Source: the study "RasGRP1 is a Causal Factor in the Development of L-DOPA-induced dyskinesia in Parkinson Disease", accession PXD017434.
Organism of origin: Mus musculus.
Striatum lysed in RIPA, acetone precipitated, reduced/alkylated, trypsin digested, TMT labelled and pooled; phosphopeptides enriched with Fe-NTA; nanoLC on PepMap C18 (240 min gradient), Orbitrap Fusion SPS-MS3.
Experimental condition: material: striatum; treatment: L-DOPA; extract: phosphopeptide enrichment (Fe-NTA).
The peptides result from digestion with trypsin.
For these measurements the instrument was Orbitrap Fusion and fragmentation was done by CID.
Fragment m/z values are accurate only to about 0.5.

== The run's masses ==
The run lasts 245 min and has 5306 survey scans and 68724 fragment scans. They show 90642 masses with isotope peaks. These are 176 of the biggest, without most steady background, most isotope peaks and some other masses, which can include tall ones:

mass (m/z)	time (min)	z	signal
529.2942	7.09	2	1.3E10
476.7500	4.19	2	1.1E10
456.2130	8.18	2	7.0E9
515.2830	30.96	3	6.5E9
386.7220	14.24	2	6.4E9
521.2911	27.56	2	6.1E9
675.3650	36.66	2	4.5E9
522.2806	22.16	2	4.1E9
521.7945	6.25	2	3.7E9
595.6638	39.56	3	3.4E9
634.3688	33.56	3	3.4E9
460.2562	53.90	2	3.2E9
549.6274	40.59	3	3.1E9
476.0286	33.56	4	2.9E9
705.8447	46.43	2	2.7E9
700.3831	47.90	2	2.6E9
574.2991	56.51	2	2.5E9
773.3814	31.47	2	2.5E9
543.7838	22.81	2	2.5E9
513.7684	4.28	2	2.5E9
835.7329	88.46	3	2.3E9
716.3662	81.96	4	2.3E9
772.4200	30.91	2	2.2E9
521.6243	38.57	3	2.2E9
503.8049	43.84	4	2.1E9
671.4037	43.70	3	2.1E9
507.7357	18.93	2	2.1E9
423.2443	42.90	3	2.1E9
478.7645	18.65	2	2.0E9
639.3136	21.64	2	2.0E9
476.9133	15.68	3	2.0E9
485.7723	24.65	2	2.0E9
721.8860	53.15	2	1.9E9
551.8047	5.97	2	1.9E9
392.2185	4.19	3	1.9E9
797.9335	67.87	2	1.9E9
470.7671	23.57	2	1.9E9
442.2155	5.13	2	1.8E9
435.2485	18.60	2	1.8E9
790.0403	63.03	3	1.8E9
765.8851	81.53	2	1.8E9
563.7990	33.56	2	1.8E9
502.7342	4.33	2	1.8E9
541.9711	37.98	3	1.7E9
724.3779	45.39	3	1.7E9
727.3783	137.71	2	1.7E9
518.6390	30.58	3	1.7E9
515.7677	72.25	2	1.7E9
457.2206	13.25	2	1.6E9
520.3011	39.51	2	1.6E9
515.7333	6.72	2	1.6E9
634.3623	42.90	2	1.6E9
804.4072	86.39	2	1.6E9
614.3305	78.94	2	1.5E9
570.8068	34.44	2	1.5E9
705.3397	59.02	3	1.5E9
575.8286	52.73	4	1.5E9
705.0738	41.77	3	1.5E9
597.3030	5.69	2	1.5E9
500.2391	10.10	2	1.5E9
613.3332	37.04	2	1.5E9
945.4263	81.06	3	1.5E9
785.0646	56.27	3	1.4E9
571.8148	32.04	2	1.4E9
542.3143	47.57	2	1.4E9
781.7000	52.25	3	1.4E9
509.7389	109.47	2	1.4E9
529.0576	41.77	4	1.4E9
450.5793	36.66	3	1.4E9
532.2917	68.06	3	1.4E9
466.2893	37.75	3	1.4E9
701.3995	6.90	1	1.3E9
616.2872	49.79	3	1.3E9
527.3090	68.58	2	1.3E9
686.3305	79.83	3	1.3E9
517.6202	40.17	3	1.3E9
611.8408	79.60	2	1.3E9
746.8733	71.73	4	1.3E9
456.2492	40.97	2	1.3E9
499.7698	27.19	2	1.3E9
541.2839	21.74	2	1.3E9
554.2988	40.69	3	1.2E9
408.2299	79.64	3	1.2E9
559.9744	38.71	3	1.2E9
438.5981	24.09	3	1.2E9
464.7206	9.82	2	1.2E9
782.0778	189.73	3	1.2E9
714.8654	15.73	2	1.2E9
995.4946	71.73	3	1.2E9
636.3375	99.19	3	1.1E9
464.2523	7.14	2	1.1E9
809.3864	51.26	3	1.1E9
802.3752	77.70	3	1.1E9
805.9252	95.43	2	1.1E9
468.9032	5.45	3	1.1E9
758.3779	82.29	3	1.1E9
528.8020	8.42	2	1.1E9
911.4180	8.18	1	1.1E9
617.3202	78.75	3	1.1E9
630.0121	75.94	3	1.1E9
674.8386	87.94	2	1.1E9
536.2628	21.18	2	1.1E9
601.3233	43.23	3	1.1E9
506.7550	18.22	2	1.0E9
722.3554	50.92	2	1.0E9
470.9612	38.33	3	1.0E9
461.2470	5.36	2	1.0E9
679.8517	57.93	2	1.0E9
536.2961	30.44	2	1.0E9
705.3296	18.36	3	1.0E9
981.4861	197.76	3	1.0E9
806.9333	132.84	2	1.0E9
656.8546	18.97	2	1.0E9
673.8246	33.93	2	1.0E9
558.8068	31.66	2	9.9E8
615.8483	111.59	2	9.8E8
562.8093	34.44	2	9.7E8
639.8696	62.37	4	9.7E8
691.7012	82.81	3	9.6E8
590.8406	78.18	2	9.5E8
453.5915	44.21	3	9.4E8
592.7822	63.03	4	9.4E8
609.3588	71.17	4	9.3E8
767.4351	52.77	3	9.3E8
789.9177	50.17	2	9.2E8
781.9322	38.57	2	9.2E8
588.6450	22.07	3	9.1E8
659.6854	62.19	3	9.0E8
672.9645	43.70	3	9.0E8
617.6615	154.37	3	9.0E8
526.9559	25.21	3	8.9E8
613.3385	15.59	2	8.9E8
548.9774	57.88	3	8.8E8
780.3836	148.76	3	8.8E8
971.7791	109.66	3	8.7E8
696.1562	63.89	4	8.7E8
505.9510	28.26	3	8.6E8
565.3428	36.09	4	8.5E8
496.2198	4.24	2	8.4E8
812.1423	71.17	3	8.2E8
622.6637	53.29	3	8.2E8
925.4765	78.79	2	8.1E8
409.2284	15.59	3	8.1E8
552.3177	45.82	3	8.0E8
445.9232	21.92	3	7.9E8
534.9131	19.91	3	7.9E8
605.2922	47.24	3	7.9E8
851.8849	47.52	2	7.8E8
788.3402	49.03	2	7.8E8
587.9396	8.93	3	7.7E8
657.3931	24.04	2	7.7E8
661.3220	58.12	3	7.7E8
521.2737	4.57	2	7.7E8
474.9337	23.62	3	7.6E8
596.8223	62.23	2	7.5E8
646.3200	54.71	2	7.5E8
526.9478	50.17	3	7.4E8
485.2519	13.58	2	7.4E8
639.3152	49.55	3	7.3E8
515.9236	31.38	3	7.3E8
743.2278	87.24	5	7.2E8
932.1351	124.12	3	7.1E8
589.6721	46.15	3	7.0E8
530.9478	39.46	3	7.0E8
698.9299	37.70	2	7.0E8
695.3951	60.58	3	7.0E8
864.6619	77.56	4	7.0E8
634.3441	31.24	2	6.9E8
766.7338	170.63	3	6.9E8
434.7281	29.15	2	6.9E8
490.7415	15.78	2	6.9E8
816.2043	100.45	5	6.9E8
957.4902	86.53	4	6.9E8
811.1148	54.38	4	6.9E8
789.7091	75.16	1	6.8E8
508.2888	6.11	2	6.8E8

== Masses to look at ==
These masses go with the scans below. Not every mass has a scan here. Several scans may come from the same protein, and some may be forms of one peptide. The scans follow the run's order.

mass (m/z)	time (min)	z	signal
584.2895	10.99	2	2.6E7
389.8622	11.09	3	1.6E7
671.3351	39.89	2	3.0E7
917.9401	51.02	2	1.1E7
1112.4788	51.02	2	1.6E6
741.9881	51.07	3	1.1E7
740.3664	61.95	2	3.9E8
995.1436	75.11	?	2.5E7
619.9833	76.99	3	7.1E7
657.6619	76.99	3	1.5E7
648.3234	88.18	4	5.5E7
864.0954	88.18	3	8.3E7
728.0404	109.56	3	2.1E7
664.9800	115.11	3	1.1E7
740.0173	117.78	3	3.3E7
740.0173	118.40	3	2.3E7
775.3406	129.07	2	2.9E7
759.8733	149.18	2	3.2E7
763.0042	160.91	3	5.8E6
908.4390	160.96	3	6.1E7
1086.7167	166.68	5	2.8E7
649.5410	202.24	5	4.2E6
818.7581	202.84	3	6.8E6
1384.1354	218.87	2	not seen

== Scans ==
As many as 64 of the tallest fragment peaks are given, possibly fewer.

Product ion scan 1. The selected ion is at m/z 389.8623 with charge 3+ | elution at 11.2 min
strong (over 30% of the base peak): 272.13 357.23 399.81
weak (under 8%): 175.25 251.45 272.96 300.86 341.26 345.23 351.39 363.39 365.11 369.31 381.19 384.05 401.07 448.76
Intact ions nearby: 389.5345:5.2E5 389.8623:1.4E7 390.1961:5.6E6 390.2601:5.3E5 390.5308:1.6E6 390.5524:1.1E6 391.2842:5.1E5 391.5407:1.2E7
Interpretation: (tmt)-DRVES(ph)PR
Probability: 0.99
Close rivals: nothing close
Labelled peaks:
ion	m/z
y2	272.13
y3-H3PO4	341.26
precursor-H3PO4(3+)	357.23
y6-H3PO4(2+)	363.39
b4(2+)	365.11
precursor-H2O(3+)	384.05
b5-H3PO4(2+)	399.81

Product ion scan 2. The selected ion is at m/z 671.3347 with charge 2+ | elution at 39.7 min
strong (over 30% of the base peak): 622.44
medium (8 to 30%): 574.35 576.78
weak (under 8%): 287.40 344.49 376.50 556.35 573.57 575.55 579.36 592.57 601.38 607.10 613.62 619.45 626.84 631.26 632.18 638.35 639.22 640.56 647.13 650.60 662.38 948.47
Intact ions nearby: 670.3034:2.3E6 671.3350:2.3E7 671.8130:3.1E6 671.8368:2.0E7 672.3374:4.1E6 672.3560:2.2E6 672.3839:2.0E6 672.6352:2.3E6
Interpretation: (tmt)-GGPC(cam)S(ph)PTK(tmt)
Probability: 0.99
Close rivals: nothing close
Labelled peaks:
ion	m/z
y3	574.35
precursor-H3PO4(2+)	622.44
precursor-H2O(2+)	662.38

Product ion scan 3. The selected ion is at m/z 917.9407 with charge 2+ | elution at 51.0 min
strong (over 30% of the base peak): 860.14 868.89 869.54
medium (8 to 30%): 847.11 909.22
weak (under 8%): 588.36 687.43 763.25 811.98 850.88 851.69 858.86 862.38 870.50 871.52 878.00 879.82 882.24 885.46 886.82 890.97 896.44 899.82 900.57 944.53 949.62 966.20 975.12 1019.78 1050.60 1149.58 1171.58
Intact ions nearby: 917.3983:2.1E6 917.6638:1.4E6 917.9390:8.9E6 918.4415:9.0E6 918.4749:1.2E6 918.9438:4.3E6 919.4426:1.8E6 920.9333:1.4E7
Interpretation: (tmt)-TSTS(ph)VTSVNQASTSR
Probability: 0.35
Close rivals: (tmt)-TS(ph)TSVTSVNQASTSR (prob. 0.30); (tmt)-TST(ph)SVTSVNQASTSR (prob. 0.15); (tmt)-T(ph)STSVTSVNQASTSR (prob. 0.10)
Localization is not certain.
Labelled peaks, taking the likeliest candidate:
ion	m/z
b4-H3PO4	588.36
b5-H3PO4	687.43
precursor-H3PO4(2+)	868.89
precursor-H2O(2+)	909.22
y9	949.62
y10	1050.60
y11	1149.58

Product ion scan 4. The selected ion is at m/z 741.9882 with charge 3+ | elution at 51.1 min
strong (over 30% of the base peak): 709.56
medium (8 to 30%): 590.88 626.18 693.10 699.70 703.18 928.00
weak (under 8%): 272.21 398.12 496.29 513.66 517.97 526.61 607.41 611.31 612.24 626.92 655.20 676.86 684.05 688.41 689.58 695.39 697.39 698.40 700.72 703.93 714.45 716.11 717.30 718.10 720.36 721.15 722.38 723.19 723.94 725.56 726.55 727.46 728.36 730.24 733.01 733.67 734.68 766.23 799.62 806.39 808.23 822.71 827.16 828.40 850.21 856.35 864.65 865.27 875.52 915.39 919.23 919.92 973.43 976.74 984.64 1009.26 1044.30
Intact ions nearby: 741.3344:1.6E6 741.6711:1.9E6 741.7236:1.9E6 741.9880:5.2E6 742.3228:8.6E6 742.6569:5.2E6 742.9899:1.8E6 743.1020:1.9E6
Interpretation: (tmt)-QPEDESHQAFSQN(deam)GS(ph)PR
Probability: 0.90
Close rivals: nothing close
Labelled peaks:
ion	m/z
y2	272.21
y4	496.29
b8(2+) or y15(3+)	590.88
b9(2+)	626.18
b10(2+)	699.70
precursor-H3PO4(3+)	709.56
b5	828.40
y8-H3PO4	875.52
b6	915.39
b15-H3PO4(2+)	928.00
y8	973.43

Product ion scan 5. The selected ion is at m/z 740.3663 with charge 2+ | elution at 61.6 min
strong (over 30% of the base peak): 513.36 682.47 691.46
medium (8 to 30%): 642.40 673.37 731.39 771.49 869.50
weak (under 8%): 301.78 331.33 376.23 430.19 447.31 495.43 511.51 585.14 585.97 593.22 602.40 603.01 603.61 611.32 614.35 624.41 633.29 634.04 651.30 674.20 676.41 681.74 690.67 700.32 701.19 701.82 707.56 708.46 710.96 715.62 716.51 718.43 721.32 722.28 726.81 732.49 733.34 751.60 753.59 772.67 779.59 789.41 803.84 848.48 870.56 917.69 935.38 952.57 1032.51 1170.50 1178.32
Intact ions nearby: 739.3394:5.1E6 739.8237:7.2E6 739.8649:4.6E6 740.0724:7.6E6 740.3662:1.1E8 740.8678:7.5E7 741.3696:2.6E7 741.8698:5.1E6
Interpretation: (tmt)-TVT(ph)PASS(ph)AK(tmt)
Probability: 0.80
Close rivals: (tmt)-TVT(ph)PAS(ph)SAK(tmt) (prob. 0.15)
Localization is not certain.
Labelled peaks, taking the likeliest candidate:
ion	m/z
y1	376.23
y2	447.31
b3-H3PO4	513.36
b3-H2O	593.22
b3	611.32
y3	614.35
precursor-H3PO4(2+)	691.46
precursor-H2O(2+)	731.39
y6-H3PO4	771.49
y6-H3PO4 13C	772.67
b5	779.59
y6	869.50
y6 13C	870.56
b7-H3PO4	935.38
y7-H3PO4	952.57

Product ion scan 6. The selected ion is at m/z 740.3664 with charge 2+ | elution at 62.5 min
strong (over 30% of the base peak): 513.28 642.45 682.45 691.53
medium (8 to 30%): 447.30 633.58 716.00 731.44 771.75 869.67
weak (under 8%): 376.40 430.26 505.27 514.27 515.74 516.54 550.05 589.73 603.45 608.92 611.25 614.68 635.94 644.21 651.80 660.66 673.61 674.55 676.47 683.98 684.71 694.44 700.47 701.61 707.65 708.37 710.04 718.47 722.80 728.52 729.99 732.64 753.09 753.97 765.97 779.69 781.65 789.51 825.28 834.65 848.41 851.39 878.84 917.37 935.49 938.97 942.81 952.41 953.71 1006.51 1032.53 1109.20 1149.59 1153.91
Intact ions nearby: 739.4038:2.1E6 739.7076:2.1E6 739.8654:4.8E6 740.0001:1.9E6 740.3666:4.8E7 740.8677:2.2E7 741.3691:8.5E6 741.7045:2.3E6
Interpretation: (tmt)-TVT(ph)PASS(ph)AK(tmt)
Probability: 0.65
Close rivals: (tmt)-TVT(ph)PAS(ph)SAK(tmt) (prob. 0.30)
Localization is not certain.
Labelled peaks, taking the likeliest candidate:
ion	m/z
y1	376.40
y2	447.30
b3-H3PO4	513.28
b3-H3PO4 13C	514.27
y3-H3PO4	516.54
y4-H3PO4	603.45
y3	614.68
precursor-H3PO4(2+)	691.53
y4	701.61
precursor-H2O(2+)	731.44
y6-H3PO4	771.75
b5	779.69
y6	869.67
b7-H3PO4	935.49
b8-H3PO4	1006.51

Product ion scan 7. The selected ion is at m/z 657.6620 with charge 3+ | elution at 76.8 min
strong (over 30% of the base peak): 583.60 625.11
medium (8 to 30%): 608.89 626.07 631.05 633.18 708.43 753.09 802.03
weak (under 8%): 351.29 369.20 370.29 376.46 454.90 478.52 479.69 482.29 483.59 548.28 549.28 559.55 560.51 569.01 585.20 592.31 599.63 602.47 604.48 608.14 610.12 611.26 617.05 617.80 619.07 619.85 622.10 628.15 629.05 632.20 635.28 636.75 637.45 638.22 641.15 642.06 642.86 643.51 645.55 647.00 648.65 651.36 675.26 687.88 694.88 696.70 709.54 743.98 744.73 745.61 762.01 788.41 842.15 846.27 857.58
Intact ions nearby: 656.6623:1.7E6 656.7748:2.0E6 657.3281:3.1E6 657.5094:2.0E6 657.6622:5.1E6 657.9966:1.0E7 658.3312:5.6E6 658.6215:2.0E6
Interpretation: (tmt)-AQRPPEGMS(ph)PELPPR
Probability: 0.80
Close rivals: nothing close
Labelled peaks:
ion	m/z
y3	369.20
y3 13C	370.29
y4	482.29
b9-H3PO4(2+)	583.60
precursor-H3PO4(3+)	625.11
y6	708.43
y6 13C	709.54
b11(2+)	745.61
b12-H3PO4(2+)	753.09
b12(2+)	802.03

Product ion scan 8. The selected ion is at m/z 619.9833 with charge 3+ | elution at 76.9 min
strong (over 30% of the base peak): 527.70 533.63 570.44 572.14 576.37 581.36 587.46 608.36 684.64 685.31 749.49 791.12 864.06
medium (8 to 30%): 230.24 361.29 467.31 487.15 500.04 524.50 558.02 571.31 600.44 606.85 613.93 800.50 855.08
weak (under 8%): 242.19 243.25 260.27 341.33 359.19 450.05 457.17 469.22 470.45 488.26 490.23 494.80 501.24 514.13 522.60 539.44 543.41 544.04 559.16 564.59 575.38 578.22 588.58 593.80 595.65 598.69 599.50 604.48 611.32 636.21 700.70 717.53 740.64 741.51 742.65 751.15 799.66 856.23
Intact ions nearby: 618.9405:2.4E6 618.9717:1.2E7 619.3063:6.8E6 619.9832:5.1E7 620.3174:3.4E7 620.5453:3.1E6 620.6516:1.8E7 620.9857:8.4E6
Interpretation: (tmt)-SGS(ph)K(tmt)ENVQETQI
Probability: 0.60
Close rivals: (tmt)-S(ph)GSK(tmt)ENVQETQI (prob. 0.35)
Localization is not certain.
Labelled peaks, taking the likeliest candidate:
ion	m/z
y2-H2O	242.19
y2	260.27
y3	361.29
y4	490.23
b6-H3PO4(2+)	522.60
b7-H3PO4(2+)	572.14
precursor-H3PO4(3+)	587.46
y5-H2O	600.44
precursor-H2O(3+)	613.93
b8(2+)	685.31
b9(2+)	749.49
b10-H3PO4(2+)	751.15
b10-H2O(2+)	791.12
b11-H2O(2+)	855.08
b11(2+)	864.06

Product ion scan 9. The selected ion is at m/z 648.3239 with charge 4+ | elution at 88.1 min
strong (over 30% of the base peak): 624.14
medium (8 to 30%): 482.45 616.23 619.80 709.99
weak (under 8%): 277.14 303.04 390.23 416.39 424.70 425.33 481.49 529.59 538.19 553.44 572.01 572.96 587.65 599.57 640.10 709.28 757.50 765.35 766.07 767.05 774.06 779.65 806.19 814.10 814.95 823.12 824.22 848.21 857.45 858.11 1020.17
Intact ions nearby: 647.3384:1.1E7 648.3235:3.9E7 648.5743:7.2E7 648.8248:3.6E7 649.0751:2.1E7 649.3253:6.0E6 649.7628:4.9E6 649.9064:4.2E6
Interpretation: (tmt)-TC(cam)K(tmt)DPIEDINS(ph)PEHIQR
Probability: 0.99
Close rivals: nothing close
Labelled peaks:
ion	m/z
y6(2+)	390.23
b4(2+)	482.45
y4	553.44
precursor-H3PO4(4+)	624.14
y13-H3PO4(2+)	765.35
y6	779.65
b11-H3PO4(2+)	857.45

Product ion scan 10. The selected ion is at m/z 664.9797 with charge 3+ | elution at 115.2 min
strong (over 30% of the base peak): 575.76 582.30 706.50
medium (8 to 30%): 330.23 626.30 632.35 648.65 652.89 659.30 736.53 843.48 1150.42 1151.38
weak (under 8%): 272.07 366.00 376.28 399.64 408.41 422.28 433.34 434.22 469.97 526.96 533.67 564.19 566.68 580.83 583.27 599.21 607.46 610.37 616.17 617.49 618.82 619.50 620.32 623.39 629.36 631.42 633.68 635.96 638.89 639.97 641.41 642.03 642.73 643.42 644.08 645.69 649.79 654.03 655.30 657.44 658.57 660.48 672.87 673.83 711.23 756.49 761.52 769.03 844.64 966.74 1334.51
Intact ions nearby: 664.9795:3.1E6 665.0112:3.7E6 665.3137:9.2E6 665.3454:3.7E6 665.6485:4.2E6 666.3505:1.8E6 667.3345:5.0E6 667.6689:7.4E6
Interpretation: (tmt)-GFPQPSPSDDPSLS(ph)PR
Probability: 0.50
Close rivals: (tmt)-GFPQPSPSDDPS(ph)LSPR (prob. 0.40)
Localization is not certain.
Labelled peaks, taking the likeliest candidate:
ion	m/z
y2	272.07
b4(2+)	330.23
b2	434.22
y10(2+)	575.76
y12-H3PO4(2+)	618.82
b10(2+)	629.36
precursor-H3PO4(3+)	632.35
b4-H2O	641.41
b4	659.30
b4 13C	660.48
b5	756.49
b6	843.48
b6 13C	844.64
y10	1150.42
y10 13C	1151.38
y12	1334.51

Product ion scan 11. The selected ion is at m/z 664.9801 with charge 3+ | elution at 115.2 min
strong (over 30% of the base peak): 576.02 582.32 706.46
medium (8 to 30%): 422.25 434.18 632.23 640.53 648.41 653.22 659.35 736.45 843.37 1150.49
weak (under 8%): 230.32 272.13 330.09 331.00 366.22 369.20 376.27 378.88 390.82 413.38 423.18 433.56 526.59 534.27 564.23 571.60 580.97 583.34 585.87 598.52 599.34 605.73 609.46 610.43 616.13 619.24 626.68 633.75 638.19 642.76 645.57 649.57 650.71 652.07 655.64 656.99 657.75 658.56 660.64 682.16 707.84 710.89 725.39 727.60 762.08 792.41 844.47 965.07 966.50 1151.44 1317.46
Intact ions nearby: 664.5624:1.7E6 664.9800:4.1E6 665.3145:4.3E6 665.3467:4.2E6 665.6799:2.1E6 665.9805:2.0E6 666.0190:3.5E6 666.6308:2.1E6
Interpretation: (tmt)-GFPQPSPSDDPSLS(ph)PR
Probability: 0.80
Close rivals: (tmt)-GFPQPSPSDDPS(ph)LSPR (prob. 0.05)
Localization is not certain.
Labelled peaks, taking the likeliest candidate:
ion	m/z
y2	272.13
b6(2+) or y3-NH3	422.25
b2	434.18
y4-H2O	534.27
y10(2+)	576.02
precursor-H3PO4(3+)	632.23
b4	659.35
y6	736.45
b6	843.37
b6 13C	844.47
y8	966.50
y10	1150.49
y10 13C	1151.44
y12-NH3	1317.46

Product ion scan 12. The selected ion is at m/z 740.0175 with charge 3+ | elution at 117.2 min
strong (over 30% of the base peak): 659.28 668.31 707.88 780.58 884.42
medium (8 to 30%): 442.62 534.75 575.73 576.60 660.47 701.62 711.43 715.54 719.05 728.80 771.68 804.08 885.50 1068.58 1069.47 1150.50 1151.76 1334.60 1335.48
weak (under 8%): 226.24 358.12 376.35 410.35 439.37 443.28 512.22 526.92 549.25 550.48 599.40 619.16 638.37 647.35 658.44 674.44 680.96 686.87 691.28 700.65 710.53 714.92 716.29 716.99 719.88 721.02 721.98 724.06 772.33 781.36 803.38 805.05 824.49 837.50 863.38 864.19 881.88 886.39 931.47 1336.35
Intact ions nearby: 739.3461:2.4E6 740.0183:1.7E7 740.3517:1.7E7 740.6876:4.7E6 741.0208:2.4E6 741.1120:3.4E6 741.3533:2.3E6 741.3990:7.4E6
Interpretation: (tmt)-QPGFPQPSPS(ph)DDPSLSPR
Probability: 0.60
Close rivals: (tmt)-QPGFPQPSPSDDPSLS(ph)PR (prob. 0.30)
Localization is not certain.
Labelled peaks, taking the likeliest candidate:
ion	m/z
b1	358.12
b3	512.22
y10-H3PO4(2+)	526.92
b8(2+)	534.75
y10(2+)	575.73
y6-H2O	638.37
b4	659.28
b4 13C	660.47
b11-H2O(2+)	715.54
y14(2+)	780.58
b6	884.42
b6 13C	885.50
b8	1068.58
y10	1150.50
y12	1334.60
y12 13C	1335.48

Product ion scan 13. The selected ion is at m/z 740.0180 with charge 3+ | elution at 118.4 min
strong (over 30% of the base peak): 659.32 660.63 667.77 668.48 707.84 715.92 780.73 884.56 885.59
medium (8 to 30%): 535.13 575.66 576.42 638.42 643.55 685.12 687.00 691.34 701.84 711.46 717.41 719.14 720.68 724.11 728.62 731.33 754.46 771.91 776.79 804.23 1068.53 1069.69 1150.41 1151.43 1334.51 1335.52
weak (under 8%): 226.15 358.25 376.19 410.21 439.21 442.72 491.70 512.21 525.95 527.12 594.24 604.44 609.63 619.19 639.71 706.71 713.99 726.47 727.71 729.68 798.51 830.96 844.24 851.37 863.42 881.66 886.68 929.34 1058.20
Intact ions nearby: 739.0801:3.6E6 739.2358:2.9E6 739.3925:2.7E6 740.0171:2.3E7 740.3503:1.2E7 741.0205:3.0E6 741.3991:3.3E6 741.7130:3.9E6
Interpretation: (tmt)-QPGFPQPSPSDDPSLS(ph)PR
Probability: 0.80
Close rivals: (tmt)-QPGFPQPSPSDDPS(ph)LSPR (prob. 0.10)
Localization is not certain.
Labelled peaks, taking the likeliest candidate:
ion	m/z
b1	358.25
y3	439.21
b3	512.21
y4-NH3 or b8(2+)	535.13
y10(2+)	575.66
y11(2+)	619.19
y6-H3PO4	638.42
b4	659.32
y12(2+)	667.77
precursor-H3PO4(3+)	707.84
y14-H3PO4(2+)	731.33
y14(2+)	780.73
y7	851.37
b6	884.56
b6 13C	885.59
b8	1068.53
y10	1150.41
y10 13C	1151.43
y12	1334.51
y12 13C	1335.52

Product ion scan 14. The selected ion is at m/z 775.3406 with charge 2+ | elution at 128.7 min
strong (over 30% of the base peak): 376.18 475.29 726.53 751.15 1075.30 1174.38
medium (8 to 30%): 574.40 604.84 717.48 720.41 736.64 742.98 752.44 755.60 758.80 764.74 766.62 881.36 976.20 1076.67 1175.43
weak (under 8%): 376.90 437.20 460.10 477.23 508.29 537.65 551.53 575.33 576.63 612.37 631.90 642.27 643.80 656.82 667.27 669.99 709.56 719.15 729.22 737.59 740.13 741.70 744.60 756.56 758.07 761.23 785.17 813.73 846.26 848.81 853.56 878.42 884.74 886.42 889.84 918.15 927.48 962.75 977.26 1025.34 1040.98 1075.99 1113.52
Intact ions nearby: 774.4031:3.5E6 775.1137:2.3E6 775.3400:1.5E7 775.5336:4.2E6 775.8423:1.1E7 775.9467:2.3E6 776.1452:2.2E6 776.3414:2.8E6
Interpretation: (ac)-AGS(ph)VADS(ph)DAVVK(tmt)
Probability: 0.99
Close rivals: nothing close
Labelled peaks:
ion	m/z
y1	376.18
b4	437.20
y2	475.29
y3	574.40
y3 13C	575.33
precursor-H3PO4(2+)	726.53
precursor-H2O(2+)	766.62
y6	927.48
b9	976.20
b10	1075.30
y8	1113.52
b11	1174.38
b11 13C	1175.43

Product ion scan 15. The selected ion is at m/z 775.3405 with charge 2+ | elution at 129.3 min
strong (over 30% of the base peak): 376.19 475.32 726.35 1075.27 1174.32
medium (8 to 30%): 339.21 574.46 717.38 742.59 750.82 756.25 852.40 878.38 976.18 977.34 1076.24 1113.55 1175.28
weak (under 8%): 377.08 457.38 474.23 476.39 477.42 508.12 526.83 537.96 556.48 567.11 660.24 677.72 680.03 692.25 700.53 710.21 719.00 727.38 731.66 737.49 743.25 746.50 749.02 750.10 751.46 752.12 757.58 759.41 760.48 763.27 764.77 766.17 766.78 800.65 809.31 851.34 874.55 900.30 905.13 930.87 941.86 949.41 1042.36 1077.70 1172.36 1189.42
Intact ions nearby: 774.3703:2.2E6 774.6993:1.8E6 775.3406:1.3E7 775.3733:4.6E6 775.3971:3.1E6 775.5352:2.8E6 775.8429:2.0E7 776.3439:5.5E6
Same precursor as scan 14. Shared peaks include that scan's b9, b10, b11, y1, y2, y3 and y8.
Interpretation: (ac)-AGS(ph)VADS(ph)DAVVK(tmt)
Probability: 0.99
Close rivals: nothing close
Labelled peaks:
ion	m/z
b4-H3PO4	339.21
y1	376.19
y1 13C	377.08
y2-H2O	457.38
y2	475.32
y2 13C	476.39
b5	508.12
y3	574.46
b7-H3PO4	692.25
precursor-H3PO4(2+)	726.35
y5	760.48
b9-H3PO4	878.38
b8	905.13
b9	976.18
b10	1075.27
b10 13C	1076.24
y8	1113.55
b11	1174.32
b11 13C	1175.28

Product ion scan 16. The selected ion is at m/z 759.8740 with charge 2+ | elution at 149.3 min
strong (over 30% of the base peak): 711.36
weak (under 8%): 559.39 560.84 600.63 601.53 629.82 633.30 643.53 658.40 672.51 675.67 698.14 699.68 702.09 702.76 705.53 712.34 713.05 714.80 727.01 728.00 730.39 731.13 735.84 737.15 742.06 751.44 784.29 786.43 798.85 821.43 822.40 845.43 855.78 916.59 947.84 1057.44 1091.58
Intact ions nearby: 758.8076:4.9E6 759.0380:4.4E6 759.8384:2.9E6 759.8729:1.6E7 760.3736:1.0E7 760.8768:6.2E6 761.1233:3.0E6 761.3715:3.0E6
Interpretation: (tmt)-TIDFDS(ph)LSVGR
Probability: 0.30
Close rivals: (tmt)-TIDFDSLS(ph)VGR (prob. 0.30)
Localization is not certain.
Labelled peaks, taking the likeliest candidate:
ion	m/z
b3	559.39
precursor-H3PO4(2+)	711.36
b5	821.43
b5 13C	822.40

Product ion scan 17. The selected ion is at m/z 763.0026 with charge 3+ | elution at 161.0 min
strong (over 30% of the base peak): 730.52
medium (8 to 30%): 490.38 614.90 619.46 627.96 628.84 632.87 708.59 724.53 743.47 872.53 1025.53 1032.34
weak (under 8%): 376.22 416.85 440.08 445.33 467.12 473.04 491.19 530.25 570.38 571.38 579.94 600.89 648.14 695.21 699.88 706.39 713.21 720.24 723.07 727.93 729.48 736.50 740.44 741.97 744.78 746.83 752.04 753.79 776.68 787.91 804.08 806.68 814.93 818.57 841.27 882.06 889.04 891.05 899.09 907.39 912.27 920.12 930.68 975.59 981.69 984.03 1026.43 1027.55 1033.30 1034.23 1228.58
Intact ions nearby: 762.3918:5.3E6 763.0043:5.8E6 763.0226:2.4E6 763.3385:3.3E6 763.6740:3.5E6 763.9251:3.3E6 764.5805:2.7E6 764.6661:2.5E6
Interpretation: (tmt)-FC(cam)GMFC(cam)PVEGS(ph)SENK(tmt)
Probability: 0.90
Close rivals: (tmt)-FC(cam)GMFC(cam)PVEGSS(ph)ENK(tmt) (prob. 0.05)
Localization is not certain.
Labelled peaks, taking the likeliest candidate:
ion	m/z
y1	376.22
y2	490.38
y2 13C	491.19
y7(2+)	530.25
b8(2+)	614.90
y3	619.46
y4	706.39
y10(2+)	708.59
precursor-H3PO4(3+)	730.52
b5	872.53
b6	1032.34
b6 13C	1033.30
b8	1228.58

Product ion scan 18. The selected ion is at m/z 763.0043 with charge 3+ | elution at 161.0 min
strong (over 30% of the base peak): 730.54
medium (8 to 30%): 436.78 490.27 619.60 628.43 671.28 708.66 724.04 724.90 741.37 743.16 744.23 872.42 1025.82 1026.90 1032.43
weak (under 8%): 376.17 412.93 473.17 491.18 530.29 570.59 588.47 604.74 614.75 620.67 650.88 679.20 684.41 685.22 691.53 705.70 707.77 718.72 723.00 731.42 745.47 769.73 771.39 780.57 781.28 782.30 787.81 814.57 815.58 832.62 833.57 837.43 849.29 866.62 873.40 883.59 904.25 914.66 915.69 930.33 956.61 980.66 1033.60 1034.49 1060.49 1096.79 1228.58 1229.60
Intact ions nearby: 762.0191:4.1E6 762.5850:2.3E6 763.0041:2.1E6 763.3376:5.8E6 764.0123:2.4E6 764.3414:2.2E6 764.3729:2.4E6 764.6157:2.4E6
The same precursor as scan 17 and at about the same time. A modification may sit on another residue here, which would move the fragments between the two sites. The peaks in common include that scan's b5, b6, b8, b8(2+), y1, y2, y7(2+) and y10(2+).
Interpretation: (tmt)-FC(cam)GMFC(cam)PVEGSS(ph)ENK(tmt)
Probability: 0.75
Close rivals: (tmt)-FC(cam)GMFC(cam)PVEGS(ph)SENK(tmt) (prob. 0.25)
Localization is not certain.
Labelled peaks, taking the likeliest candidate:
ion	m/z
y1	376.17
b5(2+)	436.78
y2	490.27
y2 13C	491.18
y7(2+)	530.29
b8(2+)	614.75
y9(2+)	628.43
y10(2+)	708.66
precursor-H3PO4(3+)	730.54
b5	872.42
y6	930.33
b6	1032.43
b6 13C	1033.60
y8-H3PO4	1060.49
b8	1228.58
b8 13C	1229.60

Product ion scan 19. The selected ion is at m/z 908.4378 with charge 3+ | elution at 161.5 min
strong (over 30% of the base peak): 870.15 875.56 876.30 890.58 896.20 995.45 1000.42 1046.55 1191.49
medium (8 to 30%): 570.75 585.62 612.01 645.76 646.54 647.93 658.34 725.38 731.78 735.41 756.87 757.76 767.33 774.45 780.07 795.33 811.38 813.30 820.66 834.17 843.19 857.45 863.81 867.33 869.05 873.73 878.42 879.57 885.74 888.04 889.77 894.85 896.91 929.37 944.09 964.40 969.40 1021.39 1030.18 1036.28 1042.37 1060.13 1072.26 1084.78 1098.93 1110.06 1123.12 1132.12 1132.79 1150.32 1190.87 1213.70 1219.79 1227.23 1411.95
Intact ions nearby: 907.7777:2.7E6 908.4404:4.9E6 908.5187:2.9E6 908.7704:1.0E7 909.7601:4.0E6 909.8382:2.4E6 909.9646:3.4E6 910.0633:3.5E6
Interpretation: (tmt)-LDDGHLNNSLGS(ph)PVQADVYFPR
Probability: 0.80
Close rivals: (tmt)-LDDGHLNNS(ph)LGSPVQADVYFPR (prob. 0.10)
Localization is not certain.
Labelled peaks, taking the likeliest candidate:
ion	m/z
b5 or b12(2+)	767.33
y7	867.33
precursor-H3PO4(3+)	875.56
b16(2+)	964.40
y8	995.45
y10 or y21(2+)	1191.49

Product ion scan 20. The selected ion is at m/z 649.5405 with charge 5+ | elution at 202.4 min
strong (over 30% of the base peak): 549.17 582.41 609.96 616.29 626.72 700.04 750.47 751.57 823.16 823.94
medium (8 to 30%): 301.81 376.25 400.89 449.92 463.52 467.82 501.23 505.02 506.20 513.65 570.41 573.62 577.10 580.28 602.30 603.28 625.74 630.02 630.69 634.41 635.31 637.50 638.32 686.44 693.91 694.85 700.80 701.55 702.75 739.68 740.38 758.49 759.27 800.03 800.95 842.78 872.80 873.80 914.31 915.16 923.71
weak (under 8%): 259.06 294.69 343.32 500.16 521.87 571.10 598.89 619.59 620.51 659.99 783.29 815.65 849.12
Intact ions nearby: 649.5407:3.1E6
Interpretation: (tmt)-ITELDK(tmt)DLEEVTMQLQDT(ph)PEK(tmt) at M+1
Probability: 0.99
Close rivals: nothing close
Labelled peaks:
ion	m/z
y3(2+)	301.81
y1	376.25
y5(2+)	449.92
y7(2+)	570.41
y3	602.30
precursor-H3PO4(5+)	630.02
y8(2+)	634.41
b7(2+)	637.50
b4	686.44
b8(2+)	693.91
y9(2+)	700.04
y10(2+)	750.47
b9(2+)	758.49
y4	783.29
y11(2+)	800.03
y12-H3PO4(2+)	815.65
b10(2+)	823.16
b11(2+)	872.80

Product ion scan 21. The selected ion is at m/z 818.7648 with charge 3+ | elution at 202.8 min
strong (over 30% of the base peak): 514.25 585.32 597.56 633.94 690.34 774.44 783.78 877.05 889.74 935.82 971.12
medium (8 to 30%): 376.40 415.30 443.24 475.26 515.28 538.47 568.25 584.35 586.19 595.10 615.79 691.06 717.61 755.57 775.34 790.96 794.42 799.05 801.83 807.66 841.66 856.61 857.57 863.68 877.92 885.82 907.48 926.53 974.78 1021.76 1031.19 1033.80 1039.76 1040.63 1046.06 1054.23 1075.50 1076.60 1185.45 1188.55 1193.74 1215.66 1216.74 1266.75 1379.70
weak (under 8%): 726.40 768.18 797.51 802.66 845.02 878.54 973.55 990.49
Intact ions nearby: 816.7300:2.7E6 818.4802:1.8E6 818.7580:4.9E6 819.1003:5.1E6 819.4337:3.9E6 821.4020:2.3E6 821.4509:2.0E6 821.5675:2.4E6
Interpretation: (tmt)-ISVGS(ph)DADLVIWDPDSVK(tmt)
Probability: 0.60
Close rivals: (tmt)-IS(ph)VGSDADLVIWDPDSVK(tmt) (prob. 0.30)
Localization is not certain.
Labelled peaks, taking the likeliest candidate:
ion	m/z
y1	376.40
y2	475.26
y7(2+)	538.47
b9(2+)	584.35
b10-H3PO4(2+)	585.32
y8(2+)	595.10
b10(2+)	633.94
b11(2+)	690.34
y5	774.44
y5 13C	775.34
b12(2+)	783.78
y12(2+)	794.42
b14(2+) or y6	889.74
b16(2+)	990.49
b17-H2O(2+)	1031.19
y7	1075.50
y7 13C	1076.60
y8	1188.55
b10	1266.75
b11	1379.70

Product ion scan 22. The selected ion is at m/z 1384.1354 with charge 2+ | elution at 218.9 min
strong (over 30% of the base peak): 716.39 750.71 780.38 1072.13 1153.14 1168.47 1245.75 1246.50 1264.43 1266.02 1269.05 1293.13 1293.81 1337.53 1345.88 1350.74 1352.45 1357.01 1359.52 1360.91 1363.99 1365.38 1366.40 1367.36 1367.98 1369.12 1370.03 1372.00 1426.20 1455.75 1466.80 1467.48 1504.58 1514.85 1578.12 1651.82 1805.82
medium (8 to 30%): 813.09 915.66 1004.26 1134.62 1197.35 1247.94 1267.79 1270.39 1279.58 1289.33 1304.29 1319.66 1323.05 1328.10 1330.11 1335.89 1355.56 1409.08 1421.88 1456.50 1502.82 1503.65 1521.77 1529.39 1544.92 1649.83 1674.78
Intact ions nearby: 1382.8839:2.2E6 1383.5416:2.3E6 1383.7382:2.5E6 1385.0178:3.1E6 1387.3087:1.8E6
Interpretation: none found

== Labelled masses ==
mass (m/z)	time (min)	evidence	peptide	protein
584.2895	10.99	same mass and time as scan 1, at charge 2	(tmt)-DRVES(ph)PR	Lmtk3
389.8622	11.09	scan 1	(tmt)-DRVES(ph)PR	Lmtk3
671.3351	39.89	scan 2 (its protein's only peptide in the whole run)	(tmt)-GGPC(cam)S(ph)PTK(tmt)	Magi3 (rests on one peptide)
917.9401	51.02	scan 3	(tmt)-TSTS(ph)VTSVNQASTSR (site uncertain)	Gabbr2
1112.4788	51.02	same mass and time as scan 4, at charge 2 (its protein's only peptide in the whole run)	(tmt)-QPEDESHQAFSQN(deam)GS(ph)PR	Magi3 (rests on one peptide)
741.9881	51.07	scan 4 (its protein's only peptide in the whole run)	(tmt)-QPEDESHQAFSQN(deam)GS(ph)PR	Magi3 (rests on one peptide)
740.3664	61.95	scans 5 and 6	(tmt)-TVT(ph)PASS(ph)AK(tmt) (site uncertain)	Dpysl2
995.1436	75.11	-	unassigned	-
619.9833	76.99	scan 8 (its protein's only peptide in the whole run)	(tmt)-SGS(ph)K(tmt)ENVQETQI (site uncertain)	Lrrc4b (rests on one peptide)
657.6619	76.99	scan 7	(tmt)-AQRPPEGMS(ph)PELPPR (uncertain)	Lmtk3, if the peptide is right
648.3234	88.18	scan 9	(tmt)-TC(cam)K(tmt)DPIEDINS(ph)PEHIQR	Gabbr2
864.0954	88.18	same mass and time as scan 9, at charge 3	(tmt)-TC(cam)K(tmt)DPIEDINS(ph)PEHIQR	Gabbr2
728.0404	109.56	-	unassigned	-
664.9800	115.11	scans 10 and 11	(tmt)-GFPQPSPSDDPSLS(ph)PR (site uncertain)	Ppp1r14a
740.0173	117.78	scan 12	(tmt)-QPGFPQPSPS(ph)DDPSLSPR (site uncertain)	Ppp1r14a
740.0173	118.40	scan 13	(tmt)-QPGFPQPSPSDDPSLS(ph)PR (site uncertain)	Ppp1r14a
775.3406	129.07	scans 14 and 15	(ac)-AGS(ph)VADS(ph)DAVVK(tmt)	Lgalsl
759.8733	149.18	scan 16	(tmt)-TIDFDS(ph)LSVGR (only a guess)	Dpysl2, if the peptide is right
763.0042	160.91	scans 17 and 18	(tmt)-FC(cam)GMFC(cam)PVEGS(ph)SENK(tmt) (site uncertain)	Dpysl2
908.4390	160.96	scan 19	(tmt)-LDDGHLNNSLGS(ph)PVQADVYFPR (site uncertain)	Lgalsl
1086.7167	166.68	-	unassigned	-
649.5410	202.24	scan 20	(tmt)-ITELDK(tmt)DLEEVTMQLQDT(ph)PEK(tmt) at M+1	Gabbr2
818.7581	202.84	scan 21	(tmt)-ISVGS(ph)DADLVIWDPDSVK(tmt) (site uncertain)	Dpysl2
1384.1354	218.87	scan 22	unassigned	-

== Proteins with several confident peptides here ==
- Scans 2 and 4: 2 peptides of Membrane-associated guanylate kinase, WW and PDZ domain-containing protein 3 (Magi3, Q9EQJ9). These scans cover residues 658-665 and 819-835 of its 1476 residues.
- Scans 3, 9 and 20: 3 peptides of Gamma-aminobutyric acid type B receptor subunit 2 (Gabbr2, Q80T41). These scans cover residues 772-786, 801-821 and 873-889 of its 940 residues.
- Scans 5, 6, 17, 18 and 21: 3 peptides of Dihydropyrimidinase-related protein 2 (Dpysl2, A0AAQ4VMY7). These scans cover residues 34-48, 502-519 and 613-621 of its 673 residues. Scan 16 may belong here too.
- Scans 10, 11, 12 and 13: 2 peptides of Protein phosphatase 1 regulatory subunit 14A (Ppp1r14a, Q91VC7). These scans cover residues 121-138 of its 147 residues.
- Scans 14, 15 and 19: 2 peptides of Galectin-related protein (Lgalsl, Q8VED9). These scans cover residues 2-35 of its 172 residues.